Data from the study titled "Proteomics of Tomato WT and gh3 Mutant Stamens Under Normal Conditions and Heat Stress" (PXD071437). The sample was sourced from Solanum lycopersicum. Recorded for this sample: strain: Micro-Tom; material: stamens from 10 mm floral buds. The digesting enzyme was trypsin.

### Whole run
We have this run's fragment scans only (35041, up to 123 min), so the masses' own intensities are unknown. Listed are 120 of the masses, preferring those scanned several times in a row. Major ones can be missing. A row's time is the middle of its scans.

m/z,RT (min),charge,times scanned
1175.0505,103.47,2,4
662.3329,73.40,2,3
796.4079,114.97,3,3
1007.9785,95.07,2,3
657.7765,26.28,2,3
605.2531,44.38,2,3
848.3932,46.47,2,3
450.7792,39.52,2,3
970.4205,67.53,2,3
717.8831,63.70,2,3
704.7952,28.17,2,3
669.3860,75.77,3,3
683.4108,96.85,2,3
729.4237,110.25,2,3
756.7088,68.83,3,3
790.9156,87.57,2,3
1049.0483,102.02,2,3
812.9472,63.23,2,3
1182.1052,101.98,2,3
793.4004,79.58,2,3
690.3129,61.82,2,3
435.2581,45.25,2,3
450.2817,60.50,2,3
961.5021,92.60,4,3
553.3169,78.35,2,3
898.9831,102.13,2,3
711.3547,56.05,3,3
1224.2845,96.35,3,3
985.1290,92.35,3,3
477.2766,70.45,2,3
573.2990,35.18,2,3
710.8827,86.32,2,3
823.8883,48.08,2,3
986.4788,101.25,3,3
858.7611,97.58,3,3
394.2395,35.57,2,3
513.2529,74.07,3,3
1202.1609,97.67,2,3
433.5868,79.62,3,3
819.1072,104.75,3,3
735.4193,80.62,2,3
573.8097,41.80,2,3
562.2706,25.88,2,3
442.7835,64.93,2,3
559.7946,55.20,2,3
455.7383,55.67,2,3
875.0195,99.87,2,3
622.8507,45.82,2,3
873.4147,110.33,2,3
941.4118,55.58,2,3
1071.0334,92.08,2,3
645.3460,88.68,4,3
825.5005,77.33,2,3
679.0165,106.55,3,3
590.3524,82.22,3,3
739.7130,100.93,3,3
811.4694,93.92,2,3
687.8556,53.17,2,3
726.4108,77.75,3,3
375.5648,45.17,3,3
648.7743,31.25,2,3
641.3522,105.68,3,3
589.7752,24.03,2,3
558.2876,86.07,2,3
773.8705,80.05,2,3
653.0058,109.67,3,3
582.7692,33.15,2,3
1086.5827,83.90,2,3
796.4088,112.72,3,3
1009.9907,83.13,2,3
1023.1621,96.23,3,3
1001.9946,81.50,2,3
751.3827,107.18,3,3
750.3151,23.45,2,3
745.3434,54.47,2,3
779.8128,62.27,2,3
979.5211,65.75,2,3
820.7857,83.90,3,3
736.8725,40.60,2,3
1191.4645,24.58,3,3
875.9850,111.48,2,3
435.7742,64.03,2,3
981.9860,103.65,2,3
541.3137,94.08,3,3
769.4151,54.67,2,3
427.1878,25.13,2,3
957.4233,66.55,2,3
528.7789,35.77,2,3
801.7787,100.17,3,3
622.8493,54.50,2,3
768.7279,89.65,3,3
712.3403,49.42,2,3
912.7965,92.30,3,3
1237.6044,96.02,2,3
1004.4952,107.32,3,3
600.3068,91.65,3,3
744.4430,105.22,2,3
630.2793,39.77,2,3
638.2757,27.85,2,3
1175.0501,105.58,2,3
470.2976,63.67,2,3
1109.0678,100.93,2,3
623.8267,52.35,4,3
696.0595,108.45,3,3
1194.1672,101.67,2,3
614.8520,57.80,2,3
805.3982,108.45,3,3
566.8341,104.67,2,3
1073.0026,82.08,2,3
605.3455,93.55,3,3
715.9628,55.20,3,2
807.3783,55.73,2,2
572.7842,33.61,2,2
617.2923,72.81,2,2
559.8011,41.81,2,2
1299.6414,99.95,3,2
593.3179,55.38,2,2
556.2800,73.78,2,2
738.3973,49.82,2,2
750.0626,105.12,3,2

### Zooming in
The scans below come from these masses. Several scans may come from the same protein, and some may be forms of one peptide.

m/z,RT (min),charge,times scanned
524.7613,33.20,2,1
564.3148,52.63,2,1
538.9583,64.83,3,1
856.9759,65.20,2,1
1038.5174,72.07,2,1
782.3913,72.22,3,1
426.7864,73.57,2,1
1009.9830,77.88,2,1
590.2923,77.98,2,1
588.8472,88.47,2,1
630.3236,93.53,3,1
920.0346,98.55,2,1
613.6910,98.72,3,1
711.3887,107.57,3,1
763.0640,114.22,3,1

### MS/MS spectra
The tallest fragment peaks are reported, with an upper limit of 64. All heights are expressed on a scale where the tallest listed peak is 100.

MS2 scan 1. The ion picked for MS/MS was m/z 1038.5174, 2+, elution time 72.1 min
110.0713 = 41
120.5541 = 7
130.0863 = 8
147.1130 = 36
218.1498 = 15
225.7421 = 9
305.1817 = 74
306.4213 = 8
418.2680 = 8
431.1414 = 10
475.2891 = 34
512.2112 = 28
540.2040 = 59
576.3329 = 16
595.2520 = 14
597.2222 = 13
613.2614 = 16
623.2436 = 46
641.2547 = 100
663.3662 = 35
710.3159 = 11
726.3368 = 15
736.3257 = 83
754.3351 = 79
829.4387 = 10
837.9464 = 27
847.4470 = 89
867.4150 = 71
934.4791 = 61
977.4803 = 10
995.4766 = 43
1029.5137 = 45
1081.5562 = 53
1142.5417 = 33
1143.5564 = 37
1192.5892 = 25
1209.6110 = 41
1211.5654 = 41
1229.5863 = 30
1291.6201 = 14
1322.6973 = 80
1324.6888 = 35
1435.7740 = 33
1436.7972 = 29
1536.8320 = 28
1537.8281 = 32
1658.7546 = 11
Matched peaks: 147.1130 -> y1, 218.1498 -> y2, 305.1817 -> y3, 418.2680 -> y4, 475.2891 -> y5, 576.3329 -> y6, 663.3662 -> y7, 847.4470 -> y9, 934.4791 -> y10, 1081.5562 -> y11, 1209.6110 -> y12, 1322.6973 -> y13, 1435.7740 -> y14, 1536.8320 -> y15, 540.2040 -> b5, 641.2547 -> b6, 754.3351 -> b7, 867.4150 -> b8, 995.4766 -> b9, 1142.5417 -> b10, 1229.5863 -> b11, 1658.7546 -> b16, 130.0863 -> y1-NH3, 829.4387 -> y9-H2O, 1192.5892 -> y12-NH3, 623.2436 -> b6-H2O, 736.3257 -> b7-H2O, 977.4803 -> b9-H2O, 1211.5654 -> b11-H2O, 512.2112 -> a5, 613.2614 -> a6, 726.3368 -> a7, 1029.5137 -> precursor-H2O++, 110.0713 -> imm(H), 1537.8281 -> y15 13C
Proposed sequence: [Acetyl]-ASSDHTILQFSPSSTGISAK
P(correct): 99%

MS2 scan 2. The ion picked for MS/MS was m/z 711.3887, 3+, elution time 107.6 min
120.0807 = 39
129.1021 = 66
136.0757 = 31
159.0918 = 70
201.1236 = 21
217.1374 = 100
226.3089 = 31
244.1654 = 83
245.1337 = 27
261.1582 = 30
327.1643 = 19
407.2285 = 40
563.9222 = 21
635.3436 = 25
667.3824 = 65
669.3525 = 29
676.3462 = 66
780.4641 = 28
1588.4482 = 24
Matched peaks: 244.1654 -> y2, 407.2285 -> y3, 667.3824 -> y5, 780.4641 -> y6, 669.3525 -> b7, 129.1021 -> y1-H2O, 261.1582 -> internal-LF, 120.0807 -> imm(F), 136.0757 -> imm(Y), 159.0918 -> imm(W)
Proposed sequence: DGKPIGTPTALDWLFIYPK
P(correct): 90%

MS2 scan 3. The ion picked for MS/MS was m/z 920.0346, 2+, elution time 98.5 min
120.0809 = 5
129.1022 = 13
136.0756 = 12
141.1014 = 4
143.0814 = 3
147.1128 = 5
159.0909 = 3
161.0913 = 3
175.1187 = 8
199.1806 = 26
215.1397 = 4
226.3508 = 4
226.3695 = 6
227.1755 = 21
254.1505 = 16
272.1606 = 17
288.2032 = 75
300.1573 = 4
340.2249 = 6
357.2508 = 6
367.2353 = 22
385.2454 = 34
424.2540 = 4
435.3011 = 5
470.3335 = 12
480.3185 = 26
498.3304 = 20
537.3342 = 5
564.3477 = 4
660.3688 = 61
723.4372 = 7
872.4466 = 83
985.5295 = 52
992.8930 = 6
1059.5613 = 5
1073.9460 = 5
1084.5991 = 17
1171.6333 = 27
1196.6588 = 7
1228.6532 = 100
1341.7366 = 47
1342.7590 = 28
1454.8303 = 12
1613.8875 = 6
Matched peaks: 175.1187 -> y1, 288.2032 -> y2, 660.3688 -> y6, 872.4466 -> y8, 985.5295 -> y9, 1084.5991 -> y10, 1171.6333 -> y11, 1228.6532 -> y12, 1341.7366 -> y13, 1454.8303 -> y14, 227.1755 -> b2, 385.2454 -> b4, 498.3304 -> b5, 367.2353 -> b4-H2O, 480.3185 -> b5-H2O, 199.1806 -> a2, 357.2508 -> a4, 470.3335 -> a5, 215.1397 -> internal-TL, 254.1505 -> internal-IGT-H2O, 272.1606 -> internal-IGT
Proposed sequence: IIGTLLGSVLPDGTVDIR
P(correct): 99%

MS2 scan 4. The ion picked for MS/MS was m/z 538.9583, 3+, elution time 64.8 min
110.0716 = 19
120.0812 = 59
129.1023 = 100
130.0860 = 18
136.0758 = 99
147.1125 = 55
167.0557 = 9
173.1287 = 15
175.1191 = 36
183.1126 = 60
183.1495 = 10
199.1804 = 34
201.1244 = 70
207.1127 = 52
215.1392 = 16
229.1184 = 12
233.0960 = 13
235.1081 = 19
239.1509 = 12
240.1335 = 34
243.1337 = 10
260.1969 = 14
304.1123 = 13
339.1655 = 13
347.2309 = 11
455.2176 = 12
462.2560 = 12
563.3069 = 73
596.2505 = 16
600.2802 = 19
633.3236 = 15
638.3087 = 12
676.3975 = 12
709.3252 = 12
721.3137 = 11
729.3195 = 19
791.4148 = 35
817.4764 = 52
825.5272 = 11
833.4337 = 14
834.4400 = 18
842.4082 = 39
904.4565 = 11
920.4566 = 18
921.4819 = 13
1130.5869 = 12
Matched peaks: 147.1125 -> y1, 260.1969 -> y2, 347.2309 -> y3, 462.2560 -> y4, 563.3069 -> y5, 791.4148 -> y7, 920.4566 -> y8, 1130.5869 -> y10, 229.1184 -> b2, 129.1023 -> y1-H2O, 130.0860 -> y1-NH3, 339.1655 -> b3-H2O, 201.1244 -> a2, 304.1123 -> internal-TDS
Proposed sequence: EVQKPLEDITDSLK
P(correct): 99%

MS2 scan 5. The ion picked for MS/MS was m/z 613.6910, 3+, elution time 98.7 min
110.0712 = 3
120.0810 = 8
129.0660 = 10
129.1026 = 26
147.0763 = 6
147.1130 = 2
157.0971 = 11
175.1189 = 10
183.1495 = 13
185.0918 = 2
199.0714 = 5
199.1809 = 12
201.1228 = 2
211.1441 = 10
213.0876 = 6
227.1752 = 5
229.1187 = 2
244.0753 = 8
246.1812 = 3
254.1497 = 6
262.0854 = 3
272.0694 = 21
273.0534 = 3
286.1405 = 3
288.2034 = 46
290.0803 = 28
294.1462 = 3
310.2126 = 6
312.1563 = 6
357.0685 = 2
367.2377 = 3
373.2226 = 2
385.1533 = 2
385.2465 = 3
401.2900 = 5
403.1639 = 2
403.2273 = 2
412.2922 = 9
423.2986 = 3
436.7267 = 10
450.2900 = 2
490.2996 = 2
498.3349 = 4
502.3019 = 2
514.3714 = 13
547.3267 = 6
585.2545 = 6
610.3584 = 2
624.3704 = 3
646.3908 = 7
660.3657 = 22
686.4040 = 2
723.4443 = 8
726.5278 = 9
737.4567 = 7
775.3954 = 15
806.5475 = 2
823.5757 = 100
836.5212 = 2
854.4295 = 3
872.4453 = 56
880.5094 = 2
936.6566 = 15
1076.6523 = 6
The same neutral mass as scan 3, at another charge and at about the same time. Recurring here: scan 3's b2, b4, b5, y1, y2, y6 and y8.
Matched peaks: 175.1189 -> y1, 288.2034 -> y2, 403.2273 -> y3, 502.3019 -> y4, 660.3657 -> y6, 775.3954 -> y7, 872.4453 -> y8, 436.7267 -> y8++, 227.1752 -> b2, 385.2465 -> b4, 498.3349 -> b5, 854.4295 -> y8-H2O, 367.2377 -> b4-H2O, 737.4567 -> b8-H2O, 836.5212 -> b9-H2O, 199.1809 -> a2, 310.2126 -> internal-VLP, 585.2545 -> internal-PDGTVD
Proposed sequence: IIGTLLGSVLPDGTVDIR
P(correct): 99%
Further peaks fit a co-eluting peptide: EC[Carbamidomethyl]LPLVIILR (2+), giving 290.0803 -> b2, 401.2900 -> y3, 403.1639 -> b3, 514.3714 -> y4, 726.5278 -> y6, 823.5757 -> y7, 936.6566 -> y8

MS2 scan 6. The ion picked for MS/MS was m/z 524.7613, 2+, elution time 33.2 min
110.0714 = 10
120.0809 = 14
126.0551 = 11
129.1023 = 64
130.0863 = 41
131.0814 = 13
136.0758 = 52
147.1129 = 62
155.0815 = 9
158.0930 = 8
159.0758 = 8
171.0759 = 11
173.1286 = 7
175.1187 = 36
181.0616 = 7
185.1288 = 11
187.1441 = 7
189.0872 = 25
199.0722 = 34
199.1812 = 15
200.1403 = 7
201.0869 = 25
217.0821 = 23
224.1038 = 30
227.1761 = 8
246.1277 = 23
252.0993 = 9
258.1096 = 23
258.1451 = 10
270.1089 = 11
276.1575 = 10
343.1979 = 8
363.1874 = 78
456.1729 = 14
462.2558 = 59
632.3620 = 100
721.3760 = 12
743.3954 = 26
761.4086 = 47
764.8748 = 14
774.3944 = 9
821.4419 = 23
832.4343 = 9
Matched peaks: 147.1129 -> y1, 276.1575 -> y2, 363.1874 -> y3, 462.2558 -> y4, 632.3620 -> y6, 761.4086 -> y7, 832.4343 -> y8, 217.0821 -> b2, 129.1023 -> y1-H2O, 130.0863 -> y1-NH3, 258.1451 -> y2-H2O, 743.3954 -> y7-H2O, 199.0722 -> b2-H2O, 270.1089 -> b3-H2O, 456.1729 -> b5-H2O, 189.0872 -> a2, 131.0814 -> internal-SA-CO, 159.0758 -> internal-SA, 201.0869 -> internal-AE, 258.1096 -> internal-AEG
Proposed sequence: ESAEGIVSEK
P(correct): 99%

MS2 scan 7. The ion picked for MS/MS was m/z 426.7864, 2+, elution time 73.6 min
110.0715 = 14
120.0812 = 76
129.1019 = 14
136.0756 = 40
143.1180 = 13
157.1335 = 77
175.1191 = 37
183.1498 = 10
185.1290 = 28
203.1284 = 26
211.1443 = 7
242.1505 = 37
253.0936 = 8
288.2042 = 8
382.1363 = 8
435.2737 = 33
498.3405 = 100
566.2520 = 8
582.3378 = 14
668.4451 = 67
Matched peaks: 175.1191 -> y1, 288.2042 -> y2, 498.3405 -> y4, 242.1505 -> b2
Proposed sequence: QILPLLR
P(correct): 40%
Close rivals: LQLPLLR, 20%; LALGLPLR, 15%

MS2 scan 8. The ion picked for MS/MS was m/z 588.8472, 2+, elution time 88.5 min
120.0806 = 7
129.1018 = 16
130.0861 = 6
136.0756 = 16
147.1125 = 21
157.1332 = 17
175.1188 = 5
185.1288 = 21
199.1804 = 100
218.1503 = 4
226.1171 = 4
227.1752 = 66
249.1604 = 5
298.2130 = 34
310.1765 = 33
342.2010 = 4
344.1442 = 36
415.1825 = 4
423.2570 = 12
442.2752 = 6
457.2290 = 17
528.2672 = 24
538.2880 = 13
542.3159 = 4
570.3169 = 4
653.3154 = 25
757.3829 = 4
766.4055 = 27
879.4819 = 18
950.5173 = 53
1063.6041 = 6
Matched peaks: 147.1125 -> y1, 310.1765 -> y2, 423.2570 -> y3, 538.2880 -> y4, 653.3154 -> y5, 766.4055 -> y6, 879.4819 -> y7, 950.5173 -> y8, 1063.6041 -> y9, 227.1752 -> b2, 298.2130 -> b3, 129.1018 -> y1-H2O, 130.0861 -> y1-NH3, 199.1804 -> a2, 157.1332 -> internal-LA-CO, 185.1288 -> internal-LA, 342.2010 -> internal-LID, 344.1442 -> internal-IDD, 457.2290 -> internal-LIDD, 136.0756 -> imm(Y)
Proposed sequence: LLALIDDIYK
P(correct): 99%

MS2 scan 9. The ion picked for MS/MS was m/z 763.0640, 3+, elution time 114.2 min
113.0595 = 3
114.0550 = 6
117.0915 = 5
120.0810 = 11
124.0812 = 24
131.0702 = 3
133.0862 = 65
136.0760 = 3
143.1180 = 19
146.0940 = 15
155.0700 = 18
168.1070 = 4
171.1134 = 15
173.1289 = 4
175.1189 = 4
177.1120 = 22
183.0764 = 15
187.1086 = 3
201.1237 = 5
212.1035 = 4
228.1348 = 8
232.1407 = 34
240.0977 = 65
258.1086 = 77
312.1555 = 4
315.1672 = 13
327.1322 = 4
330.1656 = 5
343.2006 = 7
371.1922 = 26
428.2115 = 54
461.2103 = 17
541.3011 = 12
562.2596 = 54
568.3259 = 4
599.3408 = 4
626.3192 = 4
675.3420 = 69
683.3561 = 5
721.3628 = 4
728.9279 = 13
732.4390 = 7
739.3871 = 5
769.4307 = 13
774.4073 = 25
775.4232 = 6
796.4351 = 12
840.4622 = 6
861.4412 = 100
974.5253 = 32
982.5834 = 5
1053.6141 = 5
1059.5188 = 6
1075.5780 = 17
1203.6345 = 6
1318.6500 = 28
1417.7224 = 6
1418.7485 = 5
Matched peaks: 175.1189 -> y1, 232.1407 -> y2, 461.2103 -> y4, 562.2596 -> y5, 675.3420 -> y6, 774.4073 -> y7, 861.4412 -> y8, 974.5253 -> y9, 1075.5780 -> y10, 1203.6345 -> y11, 1318.6500 -> y12, 1417.7224 -> y13, 114.0550 -> b1, 258.1086 -> b3, 371.1922 -> b4, 428.2115 -> b5, 541.3011 -> b6, 183.0764 -> b2-H2O, 240.0977 -> b3-H2O, 343.2006 -> a4, 143.1180 -> internal-GL-CO, 171.1134 -> internal-GL, 173.1289 -> internal-SL-CO, 187.1086 -> internal-SV, 201.1237 -> internal-SL, 228.1348 -> internal-GLG, 312.1555 -> internal-LES-H2O, 315.1672 -> internal-SGLG, 330.1656 -> internal-LES
Proposed sequence: [Acetyl]-ASGLGLESLVDQTISVITNDGR
P(correct): 99%

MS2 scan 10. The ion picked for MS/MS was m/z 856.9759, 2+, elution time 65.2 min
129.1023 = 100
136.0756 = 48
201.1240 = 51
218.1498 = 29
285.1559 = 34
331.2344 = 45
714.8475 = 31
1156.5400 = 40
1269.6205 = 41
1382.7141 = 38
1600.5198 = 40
Matched peaks: 218.1498 -> y2, 331.2344 -> y3, 1156.5400 -> b11, 1269.6205 -> b12, 1382.7141 -> b13, 129.1023 -> y1-H2O, 201.1240 -> y2-NH3
Proposed sequence: LGENELKDEGAILIAK
P(correct): 90%

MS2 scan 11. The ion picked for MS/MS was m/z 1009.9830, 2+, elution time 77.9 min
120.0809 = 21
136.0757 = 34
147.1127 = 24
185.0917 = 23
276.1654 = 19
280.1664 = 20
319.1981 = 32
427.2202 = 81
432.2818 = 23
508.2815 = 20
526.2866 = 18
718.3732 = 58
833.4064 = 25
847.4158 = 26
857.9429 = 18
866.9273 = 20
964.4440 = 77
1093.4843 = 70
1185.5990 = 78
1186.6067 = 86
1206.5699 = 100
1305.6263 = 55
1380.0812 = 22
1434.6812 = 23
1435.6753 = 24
Matched peaks: 147.1127 -> y1, 319.1981 -> y3, 432.2818 -> y4, 718.3732 -> y7, 833.4064 -> y8, 964.4440 -> y9, 1093.4843 -> y10, 1206.5699 -> y11, 1305.6263 -> y12, 1434.6812 -> y13, 185.0917 -> internal-PS, 427.2202 -> internal-PSLE, 526.2866 -> internal-PSLEV, 1435.6753 -> y13 13C
Proposed sequence: ESAPSLEVLEMDGNDITAK
P(correct): 99%

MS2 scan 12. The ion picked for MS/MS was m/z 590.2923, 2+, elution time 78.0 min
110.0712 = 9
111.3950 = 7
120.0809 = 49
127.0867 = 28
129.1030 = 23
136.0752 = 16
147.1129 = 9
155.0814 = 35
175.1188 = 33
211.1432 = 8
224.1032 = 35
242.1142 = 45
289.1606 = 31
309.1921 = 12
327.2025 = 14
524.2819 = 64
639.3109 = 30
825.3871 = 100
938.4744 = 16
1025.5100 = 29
Matched peaks: 175.1188 -> y1, 524.2819 -> y4, 639.3109 -> y5, 825.3871 -> y6, 938.4744 -> y7, 1025.5100 -> y8, 155.0814 -> b2, 242.1142 -> b3, 224.1032 -> b3-H2O, 127.0867 -> a2, 120.0809 -> imm(F)
Proposed sequence: GPSIWDTFTR
P(correct): 99%

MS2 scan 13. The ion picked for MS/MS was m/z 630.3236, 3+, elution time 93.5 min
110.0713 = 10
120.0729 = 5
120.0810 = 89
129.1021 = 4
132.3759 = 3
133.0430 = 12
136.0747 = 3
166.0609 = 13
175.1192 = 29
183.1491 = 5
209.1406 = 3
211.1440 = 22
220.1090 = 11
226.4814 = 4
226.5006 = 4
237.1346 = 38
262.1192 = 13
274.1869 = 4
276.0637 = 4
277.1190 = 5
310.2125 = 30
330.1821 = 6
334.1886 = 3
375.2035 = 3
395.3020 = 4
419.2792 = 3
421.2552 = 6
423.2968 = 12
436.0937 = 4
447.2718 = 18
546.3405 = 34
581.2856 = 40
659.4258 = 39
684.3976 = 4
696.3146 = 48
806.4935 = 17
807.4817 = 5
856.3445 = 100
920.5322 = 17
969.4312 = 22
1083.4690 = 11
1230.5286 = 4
Matched peaks: 175.1192 -> y1, 274.1869 -> y2, 421.2552 -> y3, 581.2856 -> y4, 696.3146 -> y5, 856.3445 -> y6, 969.4312 -> y7, 1083.4690 -> y8, 1230.5286 -> y9, 237.1346 -> b2, 334.1886 -> b3, 447.2718 -> b4, 546.3405 -> b5, 659.4258 -> b6, 806.4935 -> b7, 920.5322 -> b8, 209.1406 -> a2, 419.2792 -> a4, 183.1491 -> internal-PL-CO, 211.1440 -> internal-PL, 262.1192 -> internal-FN, 276.0637 -> internal-C[Carbamidomethyl]D, 310.2125 -> internal-PLV, 375.2035 -> internal-IFN, 423.2968 -> internal-PLVI, 436.0937 -> internal-C[Carbamidomethyl]DC[Carbamidomethyl], 110.0713 -> imm(H), 120.0810 -> imm(F), 133.0430 -> imm(C(cam))
Proposed sequence: VHPLVIFNIC[Carbamidomethyl]DC[Carbamidomethyl]FVR
P(correct): 99%

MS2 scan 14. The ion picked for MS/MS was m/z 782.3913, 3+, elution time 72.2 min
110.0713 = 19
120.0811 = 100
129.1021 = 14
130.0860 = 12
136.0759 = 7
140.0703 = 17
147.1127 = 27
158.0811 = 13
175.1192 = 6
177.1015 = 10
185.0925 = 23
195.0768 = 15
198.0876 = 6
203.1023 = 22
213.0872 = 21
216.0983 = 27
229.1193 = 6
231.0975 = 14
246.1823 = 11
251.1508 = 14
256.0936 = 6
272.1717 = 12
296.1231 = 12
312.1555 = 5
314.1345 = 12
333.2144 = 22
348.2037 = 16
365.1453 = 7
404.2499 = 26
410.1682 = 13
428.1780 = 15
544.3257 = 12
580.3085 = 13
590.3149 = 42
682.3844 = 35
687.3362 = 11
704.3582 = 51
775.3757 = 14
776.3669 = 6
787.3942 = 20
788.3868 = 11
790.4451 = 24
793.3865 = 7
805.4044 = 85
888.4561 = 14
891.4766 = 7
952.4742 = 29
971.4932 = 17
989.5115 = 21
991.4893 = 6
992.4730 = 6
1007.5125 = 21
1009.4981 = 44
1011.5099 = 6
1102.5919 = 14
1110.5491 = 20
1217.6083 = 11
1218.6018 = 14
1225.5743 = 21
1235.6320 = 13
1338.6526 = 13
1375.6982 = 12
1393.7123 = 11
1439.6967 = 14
Matched peaks: 147.1127 -> y1, 246.1823 -> y2, 333.2144 -> y3, 404.2499 -> y4, 590.3149 -> y6, 704.3582 -> y7, 805.4044 -> y8, 952.4742 -> y9, 1009.4981 -> y10, 1110.5491 -> y11, 1225.5743 -> y12, 1338.6526 -> y13, 1439.6967 -> y14, 231.0975 -> b2, 793.3865 -> b7, 1007.5125 -> b9, 1235.6320 -> b11, 1393.7123 -> b13, 129.1021 -> y1-H2O, 130.0860 -> y1-NH3, 687.3362 -> y7-NH3, 787.3942 -> y8-H2O, 788.3868 -> y8-NH3, 991.4893 -> y10-H2O, 992.4730 -> y10-NH3, 213.0872 -> b2-H2O, 314.1345 -> b3-H2O, 428.1780 -> b4-H2O, 775.3757 -> b7-H2O, 776.3669 -> b7-NH3, 888.4561 -> b8-H2O, 989.5115 -> b9-H2O, 1102.5919 -> b10-H2O, 1217.6083 -> b11-H2O, 1218.6018 -> b11-NH3, 1375.6982 -> b13-H2O, 203.1023 -> a2, 198.0876 -> internal-TN-H2O, 216.0983 -> internal-TN, 229.1193 -> internal-ID, 251.1508 -> internal-IH, 348.2037 -> internal-PIH, 110.0713 -> imm(H), 120.0811 -> imm(F)
Proposed sequence: ETTNPIHLTIDTGFTNGEASVK
P(correct): 99%

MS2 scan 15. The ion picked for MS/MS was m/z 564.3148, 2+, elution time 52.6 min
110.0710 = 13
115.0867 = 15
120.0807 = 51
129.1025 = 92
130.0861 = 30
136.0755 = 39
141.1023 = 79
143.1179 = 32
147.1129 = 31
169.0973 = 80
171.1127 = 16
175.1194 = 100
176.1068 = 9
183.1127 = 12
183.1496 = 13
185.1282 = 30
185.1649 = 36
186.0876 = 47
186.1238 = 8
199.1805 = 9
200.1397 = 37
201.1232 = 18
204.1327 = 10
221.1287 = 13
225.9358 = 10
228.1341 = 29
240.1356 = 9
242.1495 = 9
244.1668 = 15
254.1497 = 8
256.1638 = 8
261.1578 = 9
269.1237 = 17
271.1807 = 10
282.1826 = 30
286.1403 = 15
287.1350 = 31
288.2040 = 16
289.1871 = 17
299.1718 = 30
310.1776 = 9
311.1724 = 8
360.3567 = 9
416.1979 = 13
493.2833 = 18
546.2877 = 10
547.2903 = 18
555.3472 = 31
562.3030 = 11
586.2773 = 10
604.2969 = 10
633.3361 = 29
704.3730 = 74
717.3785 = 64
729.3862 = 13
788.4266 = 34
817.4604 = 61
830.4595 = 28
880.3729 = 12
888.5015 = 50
Matched peaks: 147.1129 -> y1, 289.1871 -> y3, 562.3030 -> y5, 633.3361 -> y6, 704.3730 -> y7, 817.4604 -> y8, 888.5015 -> y9, 493.2833 -> y10++, 240.1356 -> b3, 311.1724 -> b4, 129.1025 -> y1-H2O, 130.0861 -> y1-NH3, 200.1397 -> y2-H2O, 201.1232 -> y2-NH3, 115.0867 -> a2, 256.1638 -> internal-ALA, 282.1826 -> internal-PAL, 416.1979 -> internal-LAAC[Carbamidomethyl]
Proposed sequence: AAPALAAC[Carbamidomethyl]IAAK
P(correct): 99%

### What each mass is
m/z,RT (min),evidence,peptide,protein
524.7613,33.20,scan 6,ESAEGIVSEK,WPP domain-containing protein (A0A3Q7IZX3)
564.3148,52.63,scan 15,AAPALAAC[Carbamidomethyl]IAAK,WPP domain-containing protein (A0A3Q7IZX3)
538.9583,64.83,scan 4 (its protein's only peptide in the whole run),EVQKPLEDITDSLK,peptidylprolyl isomerase (A0A3Q7F898) (rests on one peptide)
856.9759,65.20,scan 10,LGENELKDEGAILIAK,WPP domain-containing protein (A0A3Q7IZX3)
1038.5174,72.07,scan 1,[Acetyl]-ASSDHTILQFSPSSTGISAK,Eukaryotic translation initiation factor 3 subunit F (A0A3Q7ISL4)
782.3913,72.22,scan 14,ETTNPIHLTIDTGFTNGEASVK,Eukaryotic translation initiation factor 3 subunit F (A0A3Q7ISL4)
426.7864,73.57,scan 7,QILPLLR (only a guess),-
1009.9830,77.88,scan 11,ESAPSLEVLEMDGNDITAK,WPP domain-containing protein (A0A3Q7IZX3)
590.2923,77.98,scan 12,GPSIWDTFTR,Vicianin hydrolase-like (A0A3Q7IFC2)
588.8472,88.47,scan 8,LLALIDDIYK,Eukaryotic translation initiation factor 3 subunit F (A0A3Q7ISL4)
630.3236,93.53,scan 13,VHPLVIFNIC[Carbamidomethyl]DC[Carbamidomethyl]FVR,Eukaryotic translation initiation factor 3 subunit F (A0A3Q7ISL4)
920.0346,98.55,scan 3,IIGTLLGSVLPDGTVDIR,Eukaryotic translation initiation factor 3 subunit F (A0A3Q7ISL4)
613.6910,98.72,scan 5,IIGTLLGSVLPDGTVDIR,Eukaryotic translation initiation factor 3 subunit F (A0A3Q7ISL4)
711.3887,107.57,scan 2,DGKPIGTPTALDWLFIYPK,Vicianin hydrolase-like (A0A3Q7IFC2)
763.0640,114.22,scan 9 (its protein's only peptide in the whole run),[Acetyl]-ASGLGLESLVDQTISVITNDGR,U6 snRNA-associated Sm-like protein LSm8 (A0A3Q7H2V6) (rests on one peptide)

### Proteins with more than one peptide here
- Scans 1, 3, 5, 8, 13 and 14: 5 peptides of Eukaryotic translation initiation factor 3 subunit F (LOC101255947, A0A3Q7ISL4). These scans cover residues 2-36, 44-61, 122-143 and 203-212 of its 285 residues.
- Scans 2 and 12: 2 peptides of Vicianin hydrolase-like (LOC101254849, A0A3Q7IFC2). These scans cover residues 64-73 and 376-394 of its 512 residues.
- Scans 6, 10, 11 and 15: 4 peptides of WPP domain-containing protein (A0A3Q7IZX3). These scans cover residues 131-140, 405-435 and 443-458 of its 564 residues.